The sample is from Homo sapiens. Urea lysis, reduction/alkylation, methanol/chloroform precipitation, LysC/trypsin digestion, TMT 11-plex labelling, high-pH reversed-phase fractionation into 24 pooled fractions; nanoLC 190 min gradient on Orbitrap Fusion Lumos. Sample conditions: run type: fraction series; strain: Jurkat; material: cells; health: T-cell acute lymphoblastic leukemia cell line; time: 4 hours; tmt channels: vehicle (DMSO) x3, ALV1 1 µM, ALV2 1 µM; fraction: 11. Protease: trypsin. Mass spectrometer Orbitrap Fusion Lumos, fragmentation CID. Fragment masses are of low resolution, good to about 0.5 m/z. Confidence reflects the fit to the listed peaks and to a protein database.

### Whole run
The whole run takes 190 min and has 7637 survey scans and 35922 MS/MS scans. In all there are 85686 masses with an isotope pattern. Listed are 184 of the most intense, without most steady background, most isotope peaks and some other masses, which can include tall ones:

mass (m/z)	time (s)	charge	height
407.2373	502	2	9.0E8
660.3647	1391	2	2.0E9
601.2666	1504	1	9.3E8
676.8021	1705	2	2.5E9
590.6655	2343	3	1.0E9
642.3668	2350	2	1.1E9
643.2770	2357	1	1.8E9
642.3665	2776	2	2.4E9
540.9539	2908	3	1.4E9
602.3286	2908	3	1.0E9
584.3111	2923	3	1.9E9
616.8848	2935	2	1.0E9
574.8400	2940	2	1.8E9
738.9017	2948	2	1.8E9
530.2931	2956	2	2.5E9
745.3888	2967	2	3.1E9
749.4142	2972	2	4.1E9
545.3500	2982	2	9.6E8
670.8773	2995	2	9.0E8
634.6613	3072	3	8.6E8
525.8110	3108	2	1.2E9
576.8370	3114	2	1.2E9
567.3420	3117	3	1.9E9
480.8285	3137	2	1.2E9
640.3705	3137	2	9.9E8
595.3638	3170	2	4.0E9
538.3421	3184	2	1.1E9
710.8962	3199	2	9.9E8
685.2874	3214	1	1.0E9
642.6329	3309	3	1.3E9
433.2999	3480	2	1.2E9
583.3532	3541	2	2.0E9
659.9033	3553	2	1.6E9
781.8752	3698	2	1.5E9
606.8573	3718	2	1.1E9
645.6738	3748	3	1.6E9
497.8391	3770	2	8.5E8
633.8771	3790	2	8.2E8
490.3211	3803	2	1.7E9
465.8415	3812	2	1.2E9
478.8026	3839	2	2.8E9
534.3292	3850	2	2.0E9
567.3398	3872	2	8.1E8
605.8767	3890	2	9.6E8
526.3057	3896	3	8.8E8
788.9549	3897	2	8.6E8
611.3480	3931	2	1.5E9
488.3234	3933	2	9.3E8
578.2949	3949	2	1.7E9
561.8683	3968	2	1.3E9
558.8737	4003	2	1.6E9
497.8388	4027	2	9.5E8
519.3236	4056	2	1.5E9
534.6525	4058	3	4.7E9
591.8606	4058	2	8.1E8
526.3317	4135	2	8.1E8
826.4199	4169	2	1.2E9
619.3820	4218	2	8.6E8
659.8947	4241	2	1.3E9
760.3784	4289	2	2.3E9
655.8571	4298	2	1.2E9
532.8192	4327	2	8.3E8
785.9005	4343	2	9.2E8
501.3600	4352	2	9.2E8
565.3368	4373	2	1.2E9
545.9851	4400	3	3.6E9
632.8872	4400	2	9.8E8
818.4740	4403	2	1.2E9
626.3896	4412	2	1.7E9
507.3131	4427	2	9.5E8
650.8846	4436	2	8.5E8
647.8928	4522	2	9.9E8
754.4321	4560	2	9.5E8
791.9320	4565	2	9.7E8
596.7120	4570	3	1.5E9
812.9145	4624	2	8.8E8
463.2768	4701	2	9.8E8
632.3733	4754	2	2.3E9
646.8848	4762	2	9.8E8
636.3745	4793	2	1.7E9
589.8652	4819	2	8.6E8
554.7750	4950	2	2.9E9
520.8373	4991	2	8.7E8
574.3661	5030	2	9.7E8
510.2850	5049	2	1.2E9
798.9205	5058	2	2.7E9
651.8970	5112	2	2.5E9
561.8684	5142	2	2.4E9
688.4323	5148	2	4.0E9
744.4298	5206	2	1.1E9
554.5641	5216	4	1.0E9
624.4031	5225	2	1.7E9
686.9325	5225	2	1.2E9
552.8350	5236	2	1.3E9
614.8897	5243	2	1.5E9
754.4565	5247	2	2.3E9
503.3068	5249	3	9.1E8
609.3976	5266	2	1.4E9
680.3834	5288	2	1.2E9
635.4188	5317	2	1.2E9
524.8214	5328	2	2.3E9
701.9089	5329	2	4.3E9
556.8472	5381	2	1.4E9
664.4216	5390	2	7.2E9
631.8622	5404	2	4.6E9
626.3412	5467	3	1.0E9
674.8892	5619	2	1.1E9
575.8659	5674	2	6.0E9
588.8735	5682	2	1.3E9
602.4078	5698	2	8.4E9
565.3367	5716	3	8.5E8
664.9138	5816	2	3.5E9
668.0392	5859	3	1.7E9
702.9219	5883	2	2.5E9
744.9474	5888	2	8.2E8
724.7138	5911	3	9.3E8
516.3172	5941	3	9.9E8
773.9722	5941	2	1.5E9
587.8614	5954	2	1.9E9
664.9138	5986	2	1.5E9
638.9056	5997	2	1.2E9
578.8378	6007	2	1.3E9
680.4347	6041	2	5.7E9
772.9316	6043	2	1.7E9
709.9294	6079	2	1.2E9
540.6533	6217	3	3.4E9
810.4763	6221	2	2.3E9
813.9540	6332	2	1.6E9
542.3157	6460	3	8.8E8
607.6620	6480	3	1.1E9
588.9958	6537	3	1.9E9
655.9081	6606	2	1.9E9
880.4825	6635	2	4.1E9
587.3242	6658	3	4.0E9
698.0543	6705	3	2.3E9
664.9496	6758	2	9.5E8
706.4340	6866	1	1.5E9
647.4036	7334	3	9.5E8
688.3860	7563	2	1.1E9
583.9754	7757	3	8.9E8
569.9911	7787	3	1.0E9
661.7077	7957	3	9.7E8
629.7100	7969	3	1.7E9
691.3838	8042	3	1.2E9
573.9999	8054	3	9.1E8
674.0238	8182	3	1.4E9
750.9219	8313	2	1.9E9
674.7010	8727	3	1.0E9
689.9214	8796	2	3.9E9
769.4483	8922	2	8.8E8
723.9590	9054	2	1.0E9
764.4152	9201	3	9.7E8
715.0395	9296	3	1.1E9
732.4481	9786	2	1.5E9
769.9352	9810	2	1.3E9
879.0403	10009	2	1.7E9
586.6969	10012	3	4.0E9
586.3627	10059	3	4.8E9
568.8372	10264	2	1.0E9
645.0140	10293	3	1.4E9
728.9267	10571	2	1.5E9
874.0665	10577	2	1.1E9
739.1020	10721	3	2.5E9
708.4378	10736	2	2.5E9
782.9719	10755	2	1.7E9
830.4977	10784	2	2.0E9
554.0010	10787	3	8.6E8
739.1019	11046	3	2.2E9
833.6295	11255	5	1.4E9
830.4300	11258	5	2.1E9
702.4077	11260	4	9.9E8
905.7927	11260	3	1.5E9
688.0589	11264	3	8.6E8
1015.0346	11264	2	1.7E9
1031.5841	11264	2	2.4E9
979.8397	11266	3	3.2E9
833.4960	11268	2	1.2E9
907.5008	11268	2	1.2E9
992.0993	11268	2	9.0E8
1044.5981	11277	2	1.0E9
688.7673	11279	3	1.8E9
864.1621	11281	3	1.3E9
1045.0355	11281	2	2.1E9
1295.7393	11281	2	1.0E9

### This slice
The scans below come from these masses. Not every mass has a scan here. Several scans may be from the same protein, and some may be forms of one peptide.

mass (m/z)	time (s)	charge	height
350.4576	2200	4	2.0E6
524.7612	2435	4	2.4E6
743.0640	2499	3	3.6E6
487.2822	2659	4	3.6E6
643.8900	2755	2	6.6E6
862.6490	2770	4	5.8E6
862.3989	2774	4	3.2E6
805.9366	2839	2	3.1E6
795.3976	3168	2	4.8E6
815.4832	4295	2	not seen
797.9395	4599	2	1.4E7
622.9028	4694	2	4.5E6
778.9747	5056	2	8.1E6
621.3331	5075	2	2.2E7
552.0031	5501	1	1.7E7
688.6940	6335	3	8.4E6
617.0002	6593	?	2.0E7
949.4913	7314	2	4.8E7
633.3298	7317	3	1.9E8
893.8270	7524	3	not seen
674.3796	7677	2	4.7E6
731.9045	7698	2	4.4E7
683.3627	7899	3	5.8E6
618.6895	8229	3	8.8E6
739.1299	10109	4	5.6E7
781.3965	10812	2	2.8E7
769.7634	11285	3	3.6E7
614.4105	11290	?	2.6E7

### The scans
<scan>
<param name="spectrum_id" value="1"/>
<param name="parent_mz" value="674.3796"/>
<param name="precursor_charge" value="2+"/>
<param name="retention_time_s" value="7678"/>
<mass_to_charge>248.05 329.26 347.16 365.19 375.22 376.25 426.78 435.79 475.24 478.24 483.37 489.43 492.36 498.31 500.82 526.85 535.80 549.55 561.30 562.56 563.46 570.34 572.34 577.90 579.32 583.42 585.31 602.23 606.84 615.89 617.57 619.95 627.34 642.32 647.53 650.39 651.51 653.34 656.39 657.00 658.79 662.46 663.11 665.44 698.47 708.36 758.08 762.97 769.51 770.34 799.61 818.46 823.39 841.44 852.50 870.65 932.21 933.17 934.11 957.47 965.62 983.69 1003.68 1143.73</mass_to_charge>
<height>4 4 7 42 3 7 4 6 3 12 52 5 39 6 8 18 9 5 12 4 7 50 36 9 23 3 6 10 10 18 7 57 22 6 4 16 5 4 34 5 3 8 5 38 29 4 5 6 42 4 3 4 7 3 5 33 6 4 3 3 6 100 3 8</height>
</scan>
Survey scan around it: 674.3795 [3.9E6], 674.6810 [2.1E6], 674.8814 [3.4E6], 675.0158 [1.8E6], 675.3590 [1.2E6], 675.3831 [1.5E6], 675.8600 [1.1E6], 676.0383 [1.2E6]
First choice: (tmt)-VQQIATLC(cam)SV
P(correct): 99%
Peak identities:
329.26 b(1)
347.16 y(3)-H2O
365.19 y(3)
478.24 y(4)
561.30 y(5)-H2O
579.32 y(5)
585.31 b(3)
650.39 y(6)
651.51 y(6) 13C
665.44 precursor-H2O²⁺
698.47 b(4)
769.51 b(5)
770.34 b(5) 13C
852.50 b(6)-H2O
870.65 b(6)
965.62 b(7)-H2O
983.69 b(7)
1143.73 b(8)

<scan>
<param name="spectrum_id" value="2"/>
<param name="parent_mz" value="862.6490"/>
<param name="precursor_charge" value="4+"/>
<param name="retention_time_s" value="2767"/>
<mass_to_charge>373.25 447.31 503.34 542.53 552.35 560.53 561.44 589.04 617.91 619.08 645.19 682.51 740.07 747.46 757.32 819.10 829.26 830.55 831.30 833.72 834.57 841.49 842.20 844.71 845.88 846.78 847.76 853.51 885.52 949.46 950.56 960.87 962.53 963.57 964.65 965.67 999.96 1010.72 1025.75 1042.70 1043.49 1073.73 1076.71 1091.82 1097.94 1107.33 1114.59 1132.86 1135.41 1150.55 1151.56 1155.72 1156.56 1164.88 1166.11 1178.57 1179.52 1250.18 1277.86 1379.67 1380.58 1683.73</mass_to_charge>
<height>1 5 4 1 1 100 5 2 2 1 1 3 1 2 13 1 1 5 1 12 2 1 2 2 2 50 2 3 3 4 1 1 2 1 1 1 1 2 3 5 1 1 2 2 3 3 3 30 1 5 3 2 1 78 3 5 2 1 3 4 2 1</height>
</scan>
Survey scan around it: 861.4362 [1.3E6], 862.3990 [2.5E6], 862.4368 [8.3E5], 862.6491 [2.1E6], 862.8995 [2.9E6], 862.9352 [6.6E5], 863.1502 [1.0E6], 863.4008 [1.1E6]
First choice: (tmt)-GTDM(ox)LADGGDGGEFDREDEDPEYK(tmt)PTR selected as M+1
P(correct): 90%
Peak identities:
447.31 y(5)²⁺
503.34 b(3)
560.53 y(7)²⁺
682.51 y(9)²⁺
757.32 y(17)³⁺
833.72 y(20)³⁺ or b(15)-H2O²⁺
949.46 b(7)
950.56 b(7) 13C
1025.75 b(24)³⁺
1042.70 b(18)²⁺
1150.55 a(10)
1164.88 b(20)²⁺
1178.57 b(10)
1179.52 b(10) 13C
1277.86 b(22)²⁺

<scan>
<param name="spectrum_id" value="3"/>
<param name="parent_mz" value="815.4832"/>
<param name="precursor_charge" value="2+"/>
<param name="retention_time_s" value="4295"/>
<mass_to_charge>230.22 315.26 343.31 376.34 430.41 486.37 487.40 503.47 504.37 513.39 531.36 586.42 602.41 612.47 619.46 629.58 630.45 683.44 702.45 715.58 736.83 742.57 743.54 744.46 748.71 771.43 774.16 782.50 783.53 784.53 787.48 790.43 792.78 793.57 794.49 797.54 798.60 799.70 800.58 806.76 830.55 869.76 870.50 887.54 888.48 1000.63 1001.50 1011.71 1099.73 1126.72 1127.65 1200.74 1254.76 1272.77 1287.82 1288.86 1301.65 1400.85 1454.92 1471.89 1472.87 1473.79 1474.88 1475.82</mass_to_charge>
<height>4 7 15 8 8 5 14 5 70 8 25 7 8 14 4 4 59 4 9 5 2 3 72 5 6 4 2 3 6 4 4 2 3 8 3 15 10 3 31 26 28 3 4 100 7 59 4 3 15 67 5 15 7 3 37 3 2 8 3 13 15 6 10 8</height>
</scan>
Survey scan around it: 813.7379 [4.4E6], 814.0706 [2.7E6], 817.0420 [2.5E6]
First choice: (tmt)-ISTVIGPNDQK(tmt)
P(correct): 99%
Peak identities:
315.26 a(1)
343.31 b(1)
376.34 y(1)
430.41 b(2)
486.37 y(2)-H2O
487.40 y(2)-NH3
503.47 a(3)
504.37 y(2)
513.39 b(3)-H2O
531.36 b(3)
602.41 y(3)-NH3 or a(4)
612.47 b(4)-H2O
619.46 y(3)
630.45 b(4)
743.54 b(5)
744.46 b(5) 13C
782.50 b(6)-H2O
783.53 b(6)-NH3
800.58 b(6)
806.76 precursor-H2O²⁺
830.55 y(5)
870.50 y(6)-NH3
887.54 y(6)
888.48 y(6) 13C
1000.63 y(7)
1001.50 y(7) 13C
1011.71 b(8)
1099.73 y(8)
1126.72 b(9)
1127.65 b(9) 13C
1200.74 y(9)
1254.76 b(10)
1287.82 y(10)
1288.86 y(10) 13C

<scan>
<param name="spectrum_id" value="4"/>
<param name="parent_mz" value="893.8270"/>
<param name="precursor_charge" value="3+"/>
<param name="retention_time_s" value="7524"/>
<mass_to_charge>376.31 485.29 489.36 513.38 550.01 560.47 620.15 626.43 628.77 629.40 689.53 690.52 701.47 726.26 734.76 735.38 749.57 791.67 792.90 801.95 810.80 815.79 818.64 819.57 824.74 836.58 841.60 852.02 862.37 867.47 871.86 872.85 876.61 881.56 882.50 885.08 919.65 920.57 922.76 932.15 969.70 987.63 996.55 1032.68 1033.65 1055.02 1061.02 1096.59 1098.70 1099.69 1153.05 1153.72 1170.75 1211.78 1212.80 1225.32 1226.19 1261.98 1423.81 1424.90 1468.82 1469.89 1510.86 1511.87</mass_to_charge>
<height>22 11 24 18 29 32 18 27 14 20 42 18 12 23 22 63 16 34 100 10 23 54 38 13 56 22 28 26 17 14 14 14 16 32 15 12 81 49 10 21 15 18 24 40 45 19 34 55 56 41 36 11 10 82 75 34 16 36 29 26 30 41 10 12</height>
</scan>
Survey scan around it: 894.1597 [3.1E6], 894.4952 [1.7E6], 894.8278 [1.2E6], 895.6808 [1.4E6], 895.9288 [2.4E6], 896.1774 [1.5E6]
First choice: (tmt)-PSVISQQELPDSHLTEEALK(tmt)
P(correct): 99%
Peak identities:
376.31 y(1)
489.36 y(2)
513.38 b(3)
560.47 y(3)
626.43 b(4)
689.53 y(4)
690.52 y(4) 13C
735.38 y(11)²⁺
791.67 y(12)²⁺
818.64 y(5)
819.57 y(5) 13C
824.74 b(13)²⁺
841.60 b(6)
919.65 y(6)
920.57 y(6) 13C
922.76 b(15)-H2O²⁺
969.70 b(7)
1032.68 y(7)
1061.02 b(17)²⁺
1098.70 b(8)
1099.69 b(8) 13C
1153.05 b(19)²⁺
1211.78 b(9)
1212.80 b(9) 13C
1423.81 b(11)
1424.90 b(11) 13C
1468.82 y(11)
1510.86 b(12)

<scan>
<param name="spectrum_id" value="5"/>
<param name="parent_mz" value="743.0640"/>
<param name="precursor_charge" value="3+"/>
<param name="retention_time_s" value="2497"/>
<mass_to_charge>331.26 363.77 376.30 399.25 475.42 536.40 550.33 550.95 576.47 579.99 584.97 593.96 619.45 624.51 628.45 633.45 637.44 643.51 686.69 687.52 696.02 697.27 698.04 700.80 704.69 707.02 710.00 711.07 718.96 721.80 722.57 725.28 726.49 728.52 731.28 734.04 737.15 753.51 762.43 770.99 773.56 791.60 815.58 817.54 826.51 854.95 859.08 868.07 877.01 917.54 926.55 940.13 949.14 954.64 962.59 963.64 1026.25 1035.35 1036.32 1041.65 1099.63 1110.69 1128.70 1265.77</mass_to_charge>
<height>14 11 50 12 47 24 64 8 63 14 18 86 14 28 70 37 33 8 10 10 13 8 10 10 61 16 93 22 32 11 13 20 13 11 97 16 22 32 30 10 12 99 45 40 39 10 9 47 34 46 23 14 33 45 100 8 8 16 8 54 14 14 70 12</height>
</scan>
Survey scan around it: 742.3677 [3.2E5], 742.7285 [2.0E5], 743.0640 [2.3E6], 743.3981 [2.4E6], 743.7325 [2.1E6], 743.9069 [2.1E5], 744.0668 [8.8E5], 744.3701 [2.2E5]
First choice: (tmt)-TPSQTAFHSSYSQTVK(tmt)
P(correct): 99%
Peak identities:
331.26 b(1)
376.30 y(1)
475.42 y(2)
550.33 b(8)²⁺
576.47 y(3)
584.97 b(9)-H2O²⁺
593.96 b(9)²⁺
624.51 y(9)-H2O²⁺
633.45 y(9)²⁺
637.44 b(10)²⁺
643.51 b(4)
687.52 y(4)-NH3
698.04 y(10)-H2O²⁺
704.69 y(4)
707.02 y(10)²⁺
718.96 b(11)²⁺
737.15 precursor-H2O³⁺
762.43 b(12)²⁺
773.56 y(5)-H2O
791.60 y(5)
815.58 b(6)
826.51 b(13)²⁺
877.01 b(14)²⁺
917.54 b(15)-H2O²⁺
926.55 b(15)²⁺
940.13 y(15)-H2O²⁺
949.14 y(15)²⁺
954.64 y(6)
962.59 b(7)
963.64 b(7) 13C
1041.65 y(7)
1099.63 b(8)
1110.69 y(8)-H2O
1128.70 y(8)
1265.77 y(9)

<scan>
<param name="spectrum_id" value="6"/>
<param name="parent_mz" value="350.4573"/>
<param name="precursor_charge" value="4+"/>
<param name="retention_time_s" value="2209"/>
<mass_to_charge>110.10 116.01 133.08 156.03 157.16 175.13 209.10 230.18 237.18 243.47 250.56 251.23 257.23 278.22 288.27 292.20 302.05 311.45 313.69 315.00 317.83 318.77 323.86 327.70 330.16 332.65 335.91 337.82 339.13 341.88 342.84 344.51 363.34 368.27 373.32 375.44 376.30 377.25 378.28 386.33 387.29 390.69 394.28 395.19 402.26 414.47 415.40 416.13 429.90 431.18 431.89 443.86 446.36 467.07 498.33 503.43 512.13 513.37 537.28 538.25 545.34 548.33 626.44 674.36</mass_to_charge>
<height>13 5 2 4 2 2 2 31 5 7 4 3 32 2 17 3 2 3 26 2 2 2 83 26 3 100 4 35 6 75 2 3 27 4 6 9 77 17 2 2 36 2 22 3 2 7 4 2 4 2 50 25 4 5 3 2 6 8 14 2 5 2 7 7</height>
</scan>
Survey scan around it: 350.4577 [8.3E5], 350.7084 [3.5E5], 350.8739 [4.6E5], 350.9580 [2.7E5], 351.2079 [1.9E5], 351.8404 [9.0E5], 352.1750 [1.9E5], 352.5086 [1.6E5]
First choice: (tmt)-FC(cam)HVLHK(tmt)
P(correct): 99%
Peak identities:
110.10 immonium H
257.23 y(2)²⁺
288.27 y(5)³⁺
313.69 y(3)²⁺
337.82 b(3)²⁺
341.88 y(6)³⁺ or b(6)³⁺
363.34 y(4)²⁺
376.30 y(1)
387.29 b(4)²⁺
431.89 y(5)²⁺
443.86 b(5)²⁺
513.37 y(2)
537.28 b(2)
538.25 b(2) 13C
626.44 y(3)
674.36 b(3)

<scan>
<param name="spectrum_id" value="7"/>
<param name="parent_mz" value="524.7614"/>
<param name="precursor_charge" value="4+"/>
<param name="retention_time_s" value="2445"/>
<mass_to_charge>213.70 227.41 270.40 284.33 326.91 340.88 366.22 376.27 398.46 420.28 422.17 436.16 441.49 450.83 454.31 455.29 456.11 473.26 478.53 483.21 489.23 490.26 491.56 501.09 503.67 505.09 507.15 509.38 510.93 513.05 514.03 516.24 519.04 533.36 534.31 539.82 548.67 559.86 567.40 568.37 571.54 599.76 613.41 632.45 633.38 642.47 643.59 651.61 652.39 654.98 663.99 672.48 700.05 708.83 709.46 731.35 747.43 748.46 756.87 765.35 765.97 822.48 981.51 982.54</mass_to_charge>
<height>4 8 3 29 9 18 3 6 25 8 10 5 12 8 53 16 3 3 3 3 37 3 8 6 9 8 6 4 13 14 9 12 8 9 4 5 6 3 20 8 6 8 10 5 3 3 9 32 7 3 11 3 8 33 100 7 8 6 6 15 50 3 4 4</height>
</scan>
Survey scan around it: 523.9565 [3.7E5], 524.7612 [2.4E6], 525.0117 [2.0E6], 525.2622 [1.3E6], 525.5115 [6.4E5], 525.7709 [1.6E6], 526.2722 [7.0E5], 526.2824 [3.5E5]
First choice: (tmt)-SHLLN(deam)C(cam)C(cam)PHDVLSGTR
P(correct): 95%
Peak identities:
284.33 b(3)²⁺
340.88 b(4)²⁺
398.46 b(5)²⁺
420.28 y(4)
454.31 b(2)
455.29 b(2) 13C
489.23 b(10)³⁺
491.56 y(9)²⁺
510.93 y(13)³⁺
516.24 y(5)-NH3 or b(11)-H2O³⁺
533.36 y(5)
534.31 y(5) 13C
567.40 b(3)
568.37 b(3) 13C
571.54 y(10)²⁺
632.45 y(6)
651.61 y(11)²⁺
708.83 y(12)²⁺
747.43 y(7)
765.35 y(13)²⁺
981.51 y(9)

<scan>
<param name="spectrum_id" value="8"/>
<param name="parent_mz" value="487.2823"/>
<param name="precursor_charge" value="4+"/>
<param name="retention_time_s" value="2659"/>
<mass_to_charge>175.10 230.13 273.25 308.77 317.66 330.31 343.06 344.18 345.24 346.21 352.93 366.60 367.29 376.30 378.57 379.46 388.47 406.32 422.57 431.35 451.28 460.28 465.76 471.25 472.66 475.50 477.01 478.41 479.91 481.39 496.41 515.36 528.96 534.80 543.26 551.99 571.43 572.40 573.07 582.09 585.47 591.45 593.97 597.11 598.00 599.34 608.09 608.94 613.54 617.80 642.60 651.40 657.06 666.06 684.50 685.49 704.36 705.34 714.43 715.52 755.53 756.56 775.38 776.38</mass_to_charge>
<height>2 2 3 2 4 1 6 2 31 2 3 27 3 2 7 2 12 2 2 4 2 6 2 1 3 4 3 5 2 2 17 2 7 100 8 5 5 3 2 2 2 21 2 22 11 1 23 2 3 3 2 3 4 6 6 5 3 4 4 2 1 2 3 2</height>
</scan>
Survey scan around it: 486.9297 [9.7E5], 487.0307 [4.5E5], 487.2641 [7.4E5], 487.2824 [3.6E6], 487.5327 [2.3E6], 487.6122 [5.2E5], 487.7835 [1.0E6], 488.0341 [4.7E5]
First choice: (tmt)-DDRDLQIESLK(tmt)R
P(correct): 99%
Peak identities:
175.10 y(1)
345.24 b(1)
366.60 b(4)²⁺ or y(4)²⁺
460.28 b(2)
496.41 y(10)³⁺
543.26 b(7)²⁺
551.99 y(7)²⁺
591.45 b(11)³⁺
608.09 b(8)²⁺
651.40 b(9)²⁺
666.06 y(9)²⁺

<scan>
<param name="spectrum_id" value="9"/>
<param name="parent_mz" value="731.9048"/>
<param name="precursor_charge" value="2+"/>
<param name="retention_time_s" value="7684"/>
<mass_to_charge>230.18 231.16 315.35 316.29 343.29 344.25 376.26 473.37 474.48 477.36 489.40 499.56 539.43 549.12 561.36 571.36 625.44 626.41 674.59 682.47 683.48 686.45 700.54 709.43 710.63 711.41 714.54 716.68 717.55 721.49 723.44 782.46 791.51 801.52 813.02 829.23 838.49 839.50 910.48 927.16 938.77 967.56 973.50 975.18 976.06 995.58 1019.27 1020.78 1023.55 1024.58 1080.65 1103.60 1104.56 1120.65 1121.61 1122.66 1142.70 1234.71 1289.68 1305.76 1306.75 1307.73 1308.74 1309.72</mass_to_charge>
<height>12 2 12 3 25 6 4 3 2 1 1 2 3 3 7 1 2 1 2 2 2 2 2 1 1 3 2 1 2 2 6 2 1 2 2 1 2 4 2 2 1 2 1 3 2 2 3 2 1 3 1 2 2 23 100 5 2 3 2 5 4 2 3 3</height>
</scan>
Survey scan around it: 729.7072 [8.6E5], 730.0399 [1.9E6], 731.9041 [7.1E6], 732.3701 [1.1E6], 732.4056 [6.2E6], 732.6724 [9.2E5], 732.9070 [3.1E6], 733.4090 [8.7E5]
First choice: (tmt)-LPGGAGPASGFFR
P(correct): 90%
Peak identities:
315.35 a(1)
343.29 b(1)
625.44 b(5)
682.47 b(6)
838.49 y(8)
1120.65 y(12)

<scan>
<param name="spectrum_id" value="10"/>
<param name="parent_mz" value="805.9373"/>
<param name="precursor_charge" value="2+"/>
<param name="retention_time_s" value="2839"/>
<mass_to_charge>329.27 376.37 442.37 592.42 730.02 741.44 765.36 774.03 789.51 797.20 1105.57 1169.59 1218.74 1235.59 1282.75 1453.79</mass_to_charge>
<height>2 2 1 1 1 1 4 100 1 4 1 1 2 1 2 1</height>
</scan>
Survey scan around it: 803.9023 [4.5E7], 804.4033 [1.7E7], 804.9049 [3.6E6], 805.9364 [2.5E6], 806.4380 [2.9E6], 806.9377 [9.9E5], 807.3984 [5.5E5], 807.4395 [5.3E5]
First choice: (tmt)-VLGNQMM(ox)SEK(tmt)
P(correct): 45%
Other possibilities: (tmt)-VLGNQM(ox)MSEK(tmt) - 45%
Too few site-determining ions to place the modification firmly.
Peak identities (best match):
329.27 b(1)
376.37 y(1)
442.37 b(2)
592.42 y(3)
741.44 b(5)
797.20 precursor-H2O²⁺
1235.59 b(9)

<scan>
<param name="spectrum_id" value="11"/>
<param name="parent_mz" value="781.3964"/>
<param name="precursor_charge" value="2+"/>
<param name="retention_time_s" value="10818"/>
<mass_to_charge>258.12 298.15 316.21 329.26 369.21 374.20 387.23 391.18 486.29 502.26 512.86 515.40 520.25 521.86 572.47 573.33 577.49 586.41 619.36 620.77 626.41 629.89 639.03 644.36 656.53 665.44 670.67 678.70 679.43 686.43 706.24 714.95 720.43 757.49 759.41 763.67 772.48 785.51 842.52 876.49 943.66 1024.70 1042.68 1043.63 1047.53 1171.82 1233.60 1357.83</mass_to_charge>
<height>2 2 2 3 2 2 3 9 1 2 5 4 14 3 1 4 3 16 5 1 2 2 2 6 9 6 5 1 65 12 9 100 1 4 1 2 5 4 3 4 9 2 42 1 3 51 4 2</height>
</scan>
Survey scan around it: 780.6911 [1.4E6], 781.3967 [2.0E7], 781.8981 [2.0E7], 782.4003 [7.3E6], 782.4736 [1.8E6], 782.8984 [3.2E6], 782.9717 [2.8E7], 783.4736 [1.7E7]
First choice: (tmt)-VWGNVGTVEWAD
P(correct): 99%
Peak identities:
329.26 b(1)
391.18 y(3)
502.26 y(4)-H2O
515.40 b(2)
520.25 y(4)
619.36 y(5)
686.43 b(4)
757.49 a(5)
759.41 y(7)-H2O
772.48 precursor-H2O²⁺
785.51 b(5)
842.52 b(6)
876.49 y(8)
943.66 b(7)
1042.68 b(8)
1043.63 b(8) 13C
1047.53 y(10)
1171.82 b(9)
1233.60 y(11)
1357.83 b(10)

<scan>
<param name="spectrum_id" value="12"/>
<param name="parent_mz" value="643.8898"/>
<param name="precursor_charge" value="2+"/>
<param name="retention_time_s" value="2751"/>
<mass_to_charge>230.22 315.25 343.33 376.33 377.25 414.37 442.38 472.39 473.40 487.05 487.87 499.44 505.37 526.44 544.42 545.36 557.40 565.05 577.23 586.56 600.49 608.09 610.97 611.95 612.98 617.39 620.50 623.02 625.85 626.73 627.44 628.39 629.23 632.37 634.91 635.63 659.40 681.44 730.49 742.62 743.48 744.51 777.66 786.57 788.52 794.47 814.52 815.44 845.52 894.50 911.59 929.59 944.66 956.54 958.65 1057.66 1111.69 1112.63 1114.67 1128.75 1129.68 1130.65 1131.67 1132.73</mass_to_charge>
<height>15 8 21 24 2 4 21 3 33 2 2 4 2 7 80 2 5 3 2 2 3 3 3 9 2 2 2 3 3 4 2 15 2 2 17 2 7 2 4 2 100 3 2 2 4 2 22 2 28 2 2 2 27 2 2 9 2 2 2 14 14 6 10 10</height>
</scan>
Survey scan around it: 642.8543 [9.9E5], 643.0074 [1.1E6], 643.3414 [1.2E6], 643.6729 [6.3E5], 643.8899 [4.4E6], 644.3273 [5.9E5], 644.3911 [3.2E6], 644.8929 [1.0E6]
First choice: (tmt)-LVGEDAPK(tmt)
P(correct): 99%
Peak identities:
315.25 a(1)
343.33 b(1)
376.33 y(1)
377.25 y(1) 13C
414.37 a(2)
442.38 b(2)
473.40 y(2)
499.44 b(3)
526.44 y(3)-H2O
544.42 y(3)
545.36 y(3) 13C
600.49 a(4)
628.39 b(4)
629.23 b(4) 13C
634.91 precursor-H2O²⁺
659.40 y(4)
743.48 b(5)
744.51 b(5) 13C
786.57 a(6)
788.52 y(5)
814.52 b(6)
815.44 b(6) 13C
845.52 y(6)
911.59 b(7)
944.66 y(7)

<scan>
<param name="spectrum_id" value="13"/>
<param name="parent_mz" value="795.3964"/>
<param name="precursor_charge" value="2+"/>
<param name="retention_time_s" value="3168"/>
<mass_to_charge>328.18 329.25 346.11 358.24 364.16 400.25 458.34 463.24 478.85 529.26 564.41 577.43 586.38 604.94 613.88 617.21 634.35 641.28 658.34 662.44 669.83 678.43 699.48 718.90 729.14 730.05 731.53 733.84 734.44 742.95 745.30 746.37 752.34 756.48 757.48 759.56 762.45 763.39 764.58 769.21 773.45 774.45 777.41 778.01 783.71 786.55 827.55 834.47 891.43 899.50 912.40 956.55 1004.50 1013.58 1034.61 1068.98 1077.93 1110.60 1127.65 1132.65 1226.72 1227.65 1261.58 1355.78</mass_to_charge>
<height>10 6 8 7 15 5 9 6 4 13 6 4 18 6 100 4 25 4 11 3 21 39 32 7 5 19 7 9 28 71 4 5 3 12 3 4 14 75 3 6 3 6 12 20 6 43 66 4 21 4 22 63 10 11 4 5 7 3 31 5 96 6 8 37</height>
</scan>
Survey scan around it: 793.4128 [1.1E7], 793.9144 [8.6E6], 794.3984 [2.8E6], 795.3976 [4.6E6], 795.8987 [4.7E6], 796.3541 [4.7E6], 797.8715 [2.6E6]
First choice: (tmt)-VEQLGAEGNVEES
P(correct): 99%
Peak identities:
329.25 b(1)
346.11 y(3)-H2O
364.16 y(3)
458.34 b(2)
463.24 y(4)
577.43 y(5)
586.38 b(3)
617.21 y(6)-NH3
634.35 y(6)
699.48 b(4)
745.30 y(7)-H2O
746.37 y(7)-NH3
756.48 b(5)
757.48 b(5) 13C
763.39 y(7)
764.58 y(7) 13C
786.55 precursor-H2O²⁺
827.55 b(6)
834.47 y(8)
891.43 y(9)
956.55 b(7)
1004.50 y(10)
1013.58 b(8)
1110.60 b(9)-NH3
1127.65 b(9)
1132.65 y(11)
1226.72 b(10)
1227.65 b(10) 13C
1261.58 y(12)
1355.78 b(11)

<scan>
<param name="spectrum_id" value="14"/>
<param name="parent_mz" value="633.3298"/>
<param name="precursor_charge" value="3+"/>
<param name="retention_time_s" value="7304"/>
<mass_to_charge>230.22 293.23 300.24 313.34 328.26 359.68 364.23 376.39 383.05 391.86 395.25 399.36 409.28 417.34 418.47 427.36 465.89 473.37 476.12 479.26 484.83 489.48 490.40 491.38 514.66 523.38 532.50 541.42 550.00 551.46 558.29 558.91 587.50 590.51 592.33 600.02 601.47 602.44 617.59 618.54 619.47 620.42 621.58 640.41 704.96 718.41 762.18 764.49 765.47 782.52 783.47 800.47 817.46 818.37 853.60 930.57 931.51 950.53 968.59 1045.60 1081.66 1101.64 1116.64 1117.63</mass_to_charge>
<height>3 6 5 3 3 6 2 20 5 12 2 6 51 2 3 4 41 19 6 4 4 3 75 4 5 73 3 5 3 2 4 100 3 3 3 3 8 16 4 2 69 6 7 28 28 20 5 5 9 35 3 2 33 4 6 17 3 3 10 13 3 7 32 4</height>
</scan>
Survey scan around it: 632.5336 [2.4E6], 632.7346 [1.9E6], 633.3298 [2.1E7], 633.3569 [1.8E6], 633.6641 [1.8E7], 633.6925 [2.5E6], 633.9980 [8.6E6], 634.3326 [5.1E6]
First choice: (tmt)-DMNQVLDAYENK(tmt)
P(correct): 99%
Peak identities:
376.39 y(1)
391.86 y(4)²⁺
409.28 b(5)²⁺
465.89 b(6)²⁺
473.37 y(2)-NH3
484.83 y(6)²⁺
490.40 y(2)
491.38 y(2) 13C
523.38 b(7)²⁺
541.42 y(7)²⁺
558.91 b(8)²⁺
601.47 y(3)-H2O
602.44 y(3)-NH3
619.47 y(3)
620.42 y(3) 13C
640.41 b(9)²⁺
704.96 b(10)²⁺
718.41 b(4)
764.49 y(4)-H2O
765.47 y(4)-NH3
782.52 y(4)
783.47 y(4) 13C
800.47 b(5)-NH3
817.46 b(5)
818.37 b(5) 13C
853.60 y(5)
930.57 b(6)
931.51 b(6) 13C
950.53 y(6)-H2O
968.59 y(6)
1045.60 b(7)
1081.66 y(7)
1116.64 b(8)
1117.63 b(8) 13C

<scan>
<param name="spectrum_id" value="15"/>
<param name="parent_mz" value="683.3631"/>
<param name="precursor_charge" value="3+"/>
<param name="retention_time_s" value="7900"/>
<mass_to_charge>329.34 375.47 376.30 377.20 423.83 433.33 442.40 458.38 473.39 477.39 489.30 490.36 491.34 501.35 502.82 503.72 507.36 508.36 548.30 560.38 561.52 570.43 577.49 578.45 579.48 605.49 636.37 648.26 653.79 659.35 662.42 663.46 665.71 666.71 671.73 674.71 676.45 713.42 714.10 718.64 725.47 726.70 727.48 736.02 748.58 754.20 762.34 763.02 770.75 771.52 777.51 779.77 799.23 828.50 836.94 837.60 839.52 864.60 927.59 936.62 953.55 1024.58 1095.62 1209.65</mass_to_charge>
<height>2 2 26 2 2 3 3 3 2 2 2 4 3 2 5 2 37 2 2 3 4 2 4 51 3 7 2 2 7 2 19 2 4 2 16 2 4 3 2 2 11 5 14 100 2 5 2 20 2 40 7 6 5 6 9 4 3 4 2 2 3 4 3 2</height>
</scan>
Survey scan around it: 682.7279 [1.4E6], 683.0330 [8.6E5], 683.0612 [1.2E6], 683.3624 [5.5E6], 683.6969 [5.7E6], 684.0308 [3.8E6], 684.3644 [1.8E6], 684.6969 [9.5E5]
First choice: (tmt)-VLYATSC(cam)ANNFAMK(tmt)
P(correct): 99%
Peak identities:
376.30 y(1)
377.20 y(1) 13C
442.40 b(2)
490.36 y(2)-NH3
507.36 y(2)
508.36 y(2) 13C
548.30 b(8)²⁺
560.38 y(3)-H2O
577.49 a(3)
578.45 y(3)
579.48 y(3) 13C
662.42 b(10)²⁺
676.45 b(4)
713.42 y(11)-H2O²⁺
725.47 y(4)
736.02 b(11)²⁺
771.52 b(12)²⁺
777.51 b(5)
836.94 b(13)²⁺
839.52 y(5)
864.60 b(6)
953.55 y(6)
1095.62 b(8)
1209.65 b(9)

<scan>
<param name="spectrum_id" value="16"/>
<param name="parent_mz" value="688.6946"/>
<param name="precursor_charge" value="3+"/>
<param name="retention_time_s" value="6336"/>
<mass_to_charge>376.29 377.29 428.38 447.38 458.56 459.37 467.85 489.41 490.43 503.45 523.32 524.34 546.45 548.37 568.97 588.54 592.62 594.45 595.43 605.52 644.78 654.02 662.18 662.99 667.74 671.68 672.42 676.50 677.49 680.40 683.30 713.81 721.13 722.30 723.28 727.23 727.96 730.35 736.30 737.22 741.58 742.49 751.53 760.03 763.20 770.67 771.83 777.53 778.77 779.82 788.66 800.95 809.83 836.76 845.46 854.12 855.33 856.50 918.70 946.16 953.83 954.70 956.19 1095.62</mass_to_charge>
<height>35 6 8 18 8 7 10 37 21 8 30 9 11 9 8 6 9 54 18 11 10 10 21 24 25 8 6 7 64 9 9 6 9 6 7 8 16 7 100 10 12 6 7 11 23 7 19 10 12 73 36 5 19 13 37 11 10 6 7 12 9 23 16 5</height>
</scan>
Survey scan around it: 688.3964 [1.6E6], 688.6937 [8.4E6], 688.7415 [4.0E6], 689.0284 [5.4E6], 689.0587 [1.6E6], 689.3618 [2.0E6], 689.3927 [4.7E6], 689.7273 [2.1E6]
Compared with scan 15, this peptide measures about 15.99 Da heavier. Shared peaks include that scan's b(4), b(5), b(8), b(8)²⁺, b(11)²⁺, b(12)²⁺ and y(1). Shifted by that mass: that scan's y(2) to 523.32, y(3) to 594.45, y(4) to 741.58.
First choice: (tmt)-VLYATSC(cam)ANNFAM(ox)K(tmt)
P(correct): 99%
Peak identities:
376.29 y(1)
377.29 y(1) 13C
428.38 y(5)²⁺
523.32 y(2)
524.34 y(2) 13C
548.37 b(8)²⁺
594.45 y(3)
595.43 y(3) 13C
605.52 b(3) or b(9)²⁺
644.78 y(9)²⁺
676.50 b(4)
730.35 y(11)²⁺
736.30 b(11)²⁺
741.58 y(4)
742.49 y(4) 13C
771.83 b(12)²⁺
777.53 b(5)
1095.62 b(8)

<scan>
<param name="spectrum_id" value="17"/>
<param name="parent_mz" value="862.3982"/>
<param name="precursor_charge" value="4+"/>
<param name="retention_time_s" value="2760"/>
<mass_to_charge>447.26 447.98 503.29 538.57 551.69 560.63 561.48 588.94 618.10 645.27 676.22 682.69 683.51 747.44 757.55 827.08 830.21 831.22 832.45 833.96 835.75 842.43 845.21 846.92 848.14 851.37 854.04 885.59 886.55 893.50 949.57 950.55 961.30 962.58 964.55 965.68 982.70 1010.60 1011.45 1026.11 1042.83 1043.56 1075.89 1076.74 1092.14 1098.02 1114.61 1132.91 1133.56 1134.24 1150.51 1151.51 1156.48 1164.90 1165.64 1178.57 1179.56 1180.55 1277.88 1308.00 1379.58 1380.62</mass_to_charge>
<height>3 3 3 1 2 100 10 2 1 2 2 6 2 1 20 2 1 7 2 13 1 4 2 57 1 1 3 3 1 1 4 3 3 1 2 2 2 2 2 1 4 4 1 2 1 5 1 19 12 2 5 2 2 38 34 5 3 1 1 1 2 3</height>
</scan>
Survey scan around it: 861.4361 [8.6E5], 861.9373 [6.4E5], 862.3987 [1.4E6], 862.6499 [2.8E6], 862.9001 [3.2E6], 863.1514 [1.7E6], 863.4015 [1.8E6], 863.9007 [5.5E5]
First choice: (tmt)-GTDM(ox)LADGGDGGEFDREDEDPEYK(tmt)PTR
P(correct): 90%
Peak identities:
447.26 y(5)²⁺
503.29 b(3)
560.63 y(7)²⁺
682.69 y(9)²⁺
842.43 b(15)²⁺
949.57 b(7)
950.55 b(7) 13C
1164.90 b(20)²⁺
1178.57 b(10)
1179.56 b(10) 13C

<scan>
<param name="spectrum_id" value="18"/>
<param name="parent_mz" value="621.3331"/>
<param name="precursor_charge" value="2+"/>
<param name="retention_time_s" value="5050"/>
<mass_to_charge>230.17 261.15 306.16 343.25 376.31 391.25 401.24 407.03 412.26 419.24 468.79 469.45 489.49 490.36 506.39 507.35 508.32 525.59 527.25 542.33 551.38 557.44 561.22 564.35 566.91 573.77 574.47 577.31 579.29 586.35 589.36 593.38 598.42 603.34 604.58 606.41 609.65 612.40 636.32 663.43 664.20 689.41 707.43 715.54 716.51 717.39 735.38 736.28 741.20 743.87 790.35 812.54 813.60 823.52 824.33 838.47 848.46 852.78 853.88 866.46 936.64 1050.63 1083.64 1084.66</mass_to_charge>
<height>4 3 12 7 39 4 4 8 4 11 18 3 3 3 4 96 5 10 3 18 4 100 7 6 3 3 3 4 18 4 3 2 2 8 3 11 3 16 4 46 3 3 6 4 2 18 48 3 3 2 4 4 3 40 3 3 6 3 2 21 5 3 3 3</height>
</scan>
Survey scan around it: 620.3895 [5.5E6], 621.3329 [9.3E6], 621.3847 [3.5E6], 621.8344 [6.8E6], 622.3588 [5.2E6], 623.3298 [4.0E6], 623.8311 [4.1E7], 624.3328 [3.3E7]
First choice: SAFLC(cam)GVMK(tmt)
P(correct): 99%
Peak identities:
306.16 b(3)
376.31 y(1)
391.25 a(4)
401.24 b(4)-H2O
412.26 y(5)²⁺
419.24 b(4)
468.79 y(6)²⁺
490.36 y(2)-NH3
507.35 y(2)
508.32 y(2) 13C
542.33 y(7)²⁺
561.22 b(5)-H2O
579.29 b(5)
589.36 y(3)-NH3
606.41 y(3)
612.40 precursor-H2O²⁺
636.32 b(6)
663.43 y(4)
707.43 a(7)
717.39 b(7)-H2O
735.38 b(7)
736.28 b(7) 13C
823.52 y(5)
824.33 y(5) 13C
838.47 a(8)
848.46 b(8)-H2O
866.46 b(8)
936.64 y(6)
1083.64 y(7)

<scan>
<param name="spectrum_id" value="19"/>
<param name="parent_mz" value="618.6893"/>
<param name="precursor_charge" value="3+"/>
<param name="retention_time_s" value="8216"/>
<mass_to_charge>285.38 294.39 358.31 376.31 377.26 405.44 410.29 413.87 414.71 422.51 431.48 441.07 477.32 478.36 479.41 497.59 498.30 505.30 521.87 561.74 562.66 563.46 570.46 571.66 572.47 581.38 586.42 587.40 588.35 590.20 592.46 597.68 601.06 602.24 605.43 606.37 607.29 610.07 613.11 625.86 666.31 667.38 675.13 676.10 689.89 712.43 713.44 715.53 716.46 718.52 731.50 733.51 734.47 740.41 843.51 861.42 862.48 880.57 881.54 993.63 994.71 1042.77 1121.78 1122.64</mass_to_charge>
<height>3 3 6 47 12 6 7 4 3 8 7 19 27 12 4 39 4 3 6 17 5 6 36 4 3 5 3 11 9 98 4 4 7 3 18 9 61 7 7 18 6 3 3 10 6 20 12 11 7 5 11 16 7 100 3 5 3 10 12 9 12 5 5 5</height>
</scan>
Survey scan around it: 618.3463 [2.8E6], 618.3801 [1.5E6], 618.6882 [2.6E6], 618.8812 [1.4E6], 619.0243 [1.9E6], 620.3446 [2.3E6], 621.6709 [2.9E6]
First choice: (tmt)-STFFPALQGAQTK(tmt)
P(correct): 99%
Peak identities:
358.31 y(1)-H2O
376.31 y(1)
377.26 y(1) 13C
422.51 y(6)-H2O²⁺
431.48 y(6)²⁺
441.07 b(6)²⁺
477.32 y(2)
478.36 y(2) 13C
497.59 b(7)²⁺
561.74 b(8)²⁺
587.40 y(3)-H2O
590.20 b(9)²⁺
605.43 y(3)
606.37 y(3) 13C
712.43 b(4)
713.44 b(4) 13C
715.53 y(5)-H2O
733.51 y(5)
734.47 y(5) 13C
843.51 y(6)-H2O
880.57 b(6)
993.63 b(7)
1121.78 b(8)

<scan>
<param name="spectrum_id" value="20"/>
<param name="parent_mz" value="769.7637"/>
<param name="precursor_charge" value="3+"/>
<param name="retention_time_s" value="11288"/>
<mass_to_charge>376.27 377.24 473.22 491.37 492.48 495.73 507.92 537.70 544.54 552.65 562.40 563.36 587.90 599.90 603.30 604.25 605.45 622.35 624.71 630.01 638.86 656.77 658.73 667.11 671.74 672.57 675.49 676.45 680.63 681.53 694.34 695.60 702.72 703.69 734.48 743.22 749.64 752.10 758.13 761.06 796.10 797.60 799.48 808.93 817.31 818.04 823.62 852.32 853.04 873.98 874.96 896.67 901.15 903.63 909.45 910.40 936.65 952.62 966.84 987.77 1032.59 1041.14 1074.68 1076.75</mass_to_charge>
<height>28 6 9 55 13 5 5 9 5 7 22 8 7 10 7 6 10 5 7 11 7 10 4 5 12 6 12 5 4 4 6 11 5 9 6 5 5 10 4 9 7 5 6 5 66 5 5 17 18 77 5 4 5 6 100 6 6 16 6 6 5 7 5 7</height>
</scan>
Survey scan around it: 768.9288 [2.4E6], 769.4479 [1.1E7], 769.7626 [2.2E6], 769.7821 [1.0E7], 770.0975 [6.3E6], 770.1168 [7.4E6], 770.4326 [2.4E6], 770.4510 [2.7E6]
First choice: (tmt)-YLVEVEELAEEVLADK(tmt)
P(correct): 99%
Peak identities:
376.27 y(1)
377.24 y(1) 13C
491.37 y(2)
492.48 y(2) 13C
562.40 y(3)
563.36 y(3) 13C
599.90 y(9)-H2O²⁺
605.45 b(3)
675.49 y(4)
676.45 y(4) 13C
734.48 b(4)
817.31 b(12)²⁺
852.32 y(13)²⁺
903.63 y(6)
909.45 b(14)²⁺
1032.59 y(7)

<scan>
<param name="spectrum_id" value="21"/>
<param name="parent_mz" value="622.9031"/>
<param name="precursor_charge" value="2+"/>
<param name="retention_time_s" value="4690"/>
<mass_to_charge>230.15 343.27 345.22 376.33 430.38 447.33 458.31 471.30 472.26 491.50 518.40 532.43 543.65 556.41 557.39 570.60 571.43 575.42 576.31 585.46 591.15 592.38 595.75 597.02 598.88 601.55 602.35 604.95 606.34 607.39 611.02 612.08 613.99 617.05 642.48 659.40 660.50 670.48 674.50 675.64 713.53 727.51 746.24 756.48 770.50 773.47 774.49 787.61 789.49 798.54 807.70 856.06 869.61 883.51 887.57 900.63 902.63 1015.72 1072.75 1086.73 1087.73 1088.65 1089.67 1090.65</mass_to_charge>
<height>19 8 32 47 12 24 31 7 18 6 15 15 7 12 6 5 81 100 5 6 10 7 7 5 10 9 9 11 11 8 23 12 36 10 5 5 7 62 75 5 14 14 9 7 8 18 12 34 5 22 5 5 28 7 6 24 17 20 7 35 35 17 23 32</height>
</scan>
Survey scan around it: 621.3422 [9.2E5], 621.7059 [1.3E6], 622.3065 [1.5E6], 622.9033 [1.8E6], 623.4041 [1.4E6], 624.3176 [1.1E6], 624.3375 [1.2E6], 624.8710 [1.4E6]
First choice: (tmt)-DLLVGAAK(tmt)
P(correct): 99%
Peak identities:
345.22 b(1)
376.33 y(1)
430.38 a(2) or y(2)-NH3
447.33 y(2)
458.31 b(2)
518.40 y(3)
571.43 b(3)
575.42 y(4)
576.31 y(4) 13C
613.99 precursor-H2O²⁺
642.48 a(4)
670.48 b(4)
674.50 y(5)
675.64 y(5) 13C
727.51 b(5)
770.50 y(6)-NH3 or a(6)
787.61 y(6)
798.54 b(6)
869.61 b(7)
900.63 y(7)

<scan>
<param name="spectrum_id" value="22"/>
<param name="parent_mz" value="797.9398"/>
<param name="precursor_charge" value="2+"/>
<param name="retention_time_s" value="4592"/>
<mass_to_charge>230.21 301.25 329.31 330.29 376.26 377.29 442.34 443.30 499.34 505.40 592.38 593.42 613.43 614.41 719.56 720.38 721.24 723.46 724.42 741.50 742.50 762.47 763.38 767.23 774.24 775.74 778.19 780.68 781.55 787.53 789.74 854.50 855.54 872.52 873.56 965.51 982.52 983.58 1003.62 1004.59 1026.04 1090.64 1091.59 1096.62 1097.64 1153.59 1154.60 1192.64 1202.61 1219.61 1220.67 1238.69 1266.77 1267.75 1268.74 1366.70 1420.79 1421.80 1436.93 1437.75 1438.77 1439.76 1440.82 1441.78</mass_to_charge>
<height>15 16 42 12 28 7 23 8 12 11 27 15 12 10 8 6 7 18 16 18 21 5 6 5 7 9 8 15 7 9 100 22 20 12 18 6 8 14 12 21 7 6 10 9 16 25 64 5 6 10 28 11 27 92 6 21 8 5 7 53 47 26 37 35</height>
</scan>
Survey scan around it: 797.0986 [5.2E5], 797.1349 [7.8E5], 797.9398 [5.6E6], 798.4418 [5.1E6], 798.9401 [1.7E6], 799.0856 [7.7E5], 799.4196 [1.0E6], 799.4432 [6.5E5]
First choice: (tmt)-VLGNQMMSEK(tmt)
P(correct): 99%
Peak identities:
301.25 a(1)
329.31 b(1)
376.26 y(1)
377.29 y(1) 13C
442.34 b(2)
443.30 b(2) 13C
499.34 b(3)
505.40 y(2)
592.38 y(3)
613.43 b(4)
723.46 y(4)
741.50 b(5)
854.50 y(5)
872.52 b(6)
965.51 y(6)-NH3
982.52 y(6)
1003.62 b(7)
1090.64 b(8)
1096.62 y(7)
1153.59 y(8)
1202.61 b(9)-NH3
1219.61 b(9)
1266.77 y(9)

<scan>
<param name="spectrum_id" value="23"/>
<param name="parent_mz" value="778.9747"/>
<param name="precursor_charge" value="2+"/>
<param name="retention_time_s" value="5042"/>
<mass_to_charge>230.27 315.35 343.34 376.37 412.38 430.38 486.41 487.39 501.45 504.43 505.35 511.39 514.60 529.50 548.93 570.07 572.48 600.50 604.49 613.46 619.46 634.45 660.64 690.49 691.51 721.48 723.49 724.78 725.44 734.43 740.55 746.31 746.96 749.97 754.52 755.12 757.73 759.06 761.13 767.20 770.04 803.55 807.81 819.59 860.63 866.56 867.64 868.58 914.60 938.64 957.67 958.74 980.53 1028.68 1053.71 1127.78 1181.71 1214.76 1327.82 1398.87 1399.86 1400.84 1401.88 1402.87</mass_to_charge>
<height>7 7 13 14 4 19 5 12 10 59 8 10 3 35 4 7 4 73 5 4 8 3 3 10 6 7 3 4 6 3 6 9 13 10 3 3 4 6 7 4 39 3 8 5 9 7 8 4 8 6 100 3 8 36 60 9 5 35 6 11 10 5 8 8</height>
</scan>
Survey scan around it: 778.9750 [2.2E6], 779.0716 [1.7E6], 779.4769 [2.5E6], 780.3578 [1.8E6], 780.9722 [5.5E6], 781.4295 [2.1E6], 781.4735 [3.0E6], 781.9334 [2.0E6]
First choice: (tmt)-ISVAPGLADQK(tmt)
P(correct): 99%
Peak identities:
315.35 a(1)
343.34 b(1)
376.37 y(1)
412.38 b(2)-H2O
430.38 b(2)
486.41 y(2)-H2O
487.39 y(2)-NH3
501.45 a(3)
504.43 y(2)
505.35 y(2) 13C
511.39 b(3)-H2O
529.50 b(3)
572.48 a(4)
600.50 b(4)
619.46 y(3)
690.49 y(4)
754.52 b(6)
770.04 precursor-H2O²⁺
803.55 y(5)
860.63 y(6)
867.64 b(7)
868.58 b(7) 13C
938.64 b(8)
957.67 y(7)
958.74 y(7) 13C
1028.68 y(8)
1053.71 b(9)
1127.78 y(9)
1181.71 b(10)
1214.76 y(10)

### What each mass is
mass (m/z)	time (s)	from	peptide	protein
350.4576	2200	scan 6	(tmt)-FC(cam)HVLHK(tmt)	HIP1R
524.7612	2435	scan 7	(tmt)-SHLLN(deam)C(cam)C(cam)PHDVLSGTR	LUC7L2
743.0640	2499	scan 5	(tmt)-TPSQTAFHSSYSQTVK(tmt)	ALMS1
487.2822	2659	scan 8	(tmt)-DDRDLQIESLK(tmt)R	HIP1R
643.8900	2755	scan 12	(tmt)-LVGEDAPK(tmt)	CHD7
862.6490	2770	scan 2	(tmt)-GTDM(ox)LADGGDGGEFDREDEDPEYK(tmt)PTR selected as M+1	CHD7
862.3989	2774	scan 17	(tmt)-GTDM(ox)LADGGDGGEFDREDEDPEYK(tmt)PTR	CHD7
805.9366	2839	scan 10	(tmt)-VLGNQMM(ox)SEK(tmt) (site uncertain)	ARHGAP19
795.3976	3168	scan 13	(tmt)-VEQLGAEGNVEES	LUC7L2
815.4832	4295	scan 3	(tmt)-ISTVIGPNDQK(tmt)	ALMS1
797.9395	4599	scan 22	(tmt)-VLGNQMMSEK(tmt)	ARHGAP19
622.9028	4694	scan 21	(tmt)-DLLVGAAK(tmt)	CHD7
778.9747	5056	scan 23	(tmt)-ISVAPGLADQK(tmt)	ALMS1
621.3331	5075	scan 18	SAFLC(cam)GVMK(tmt)	SYNCRIP (or a close relative)
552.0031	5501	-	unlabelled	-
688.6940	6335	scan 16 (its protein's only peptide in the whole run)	(tmt)-VLYATSC(cam)ANNFAM(ox)K(tmt)	POLE3 (rests on one peptide)
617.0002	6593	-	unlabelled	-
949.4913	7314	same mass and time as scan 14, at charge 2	(tmt)-DMNQVLDAYENK(tmt)	WARS1
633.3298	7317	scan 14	(tmt)-DMNQVLDAYENK(tmt)	WARS1
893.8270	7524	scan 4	(tmt)-PSVISQQELPDSHLTEEALK(tmt)	ALMS1
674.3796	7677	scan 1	(tmt)-VQQIATLC(cam)SV	PHF20L1
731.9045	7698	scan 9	(tmt)-LPGGAGPASGFFR	ARHGAP19
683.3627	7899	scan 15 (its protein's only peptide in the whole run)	(tmt)-VLYATSC(cam)ANNFAMK(tmt)	POLE3 (rests on one peptide)
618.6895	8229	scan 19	(tmt)-STFFPALQGAQTK(tmt)	WARS1
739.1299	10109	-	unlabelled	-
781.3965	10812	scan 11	(tmt)-VWGNVGTVEWAD	SYNCRIP
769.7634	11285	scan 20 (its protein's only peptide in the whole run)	(tmt)-YLVEVEELAEEVLADK(tmt)	PDRG1 (rests on one peptide)
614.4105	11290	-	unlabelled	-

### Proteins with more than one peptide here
- Scans 2, 12, 17 and 21: 3 peptides of Chromodomain-helicase-DNA-binding protein 7 (CHD7, Q9P2D1). These scans cover residues 1835-1861, 2099-2106 and 2580-2587 of its 2997 residues.
- Scans 3, 4, 5 and 23: 4 peptides of Centrosome-associated protein ALMS1 (ALMS1, Q8TCU4). These scans cover residues 1123-1133, 1947-1966 and 2027-2053 of its 4168 residues.
- Scans 6 and 8: 2 peptides of Huntingtin-interacting protein 1-related protein (HIP1R, O75146). These scans cover residues 86-92 and 350-361 of its 1068 residues.
- Scans 7 and 13: 2 peptides of Putative RNA-binding protein Luc7-like 2 (LUC7L2, Q9Y383). These scans cover residues 38-53 and 140-152 of its 392 residues.
- Scans 9, 10 and 22: 2 peptides of Rho GTPase-activating protein 19 (ARHGAP19, Q14CB8). These scans cover residues 87-99 and 431-440 of its 494 residues.
- Scans 11 and 18: 2 peptides of Heterogeneous nuclear ribonucleoprotein Q (SYNCRIP, O60506). These scans cover residues 92-100 and 313-324 of its 623 residues. 1 of the peptides could also come from a close relative.
- Scans 14 and 19: 2 peptides of Tryptophan--tRNA ligase, cytoplasmic (WARS1, P23381). These scans cover residues 142-153 and 337-349 of its 471 residues.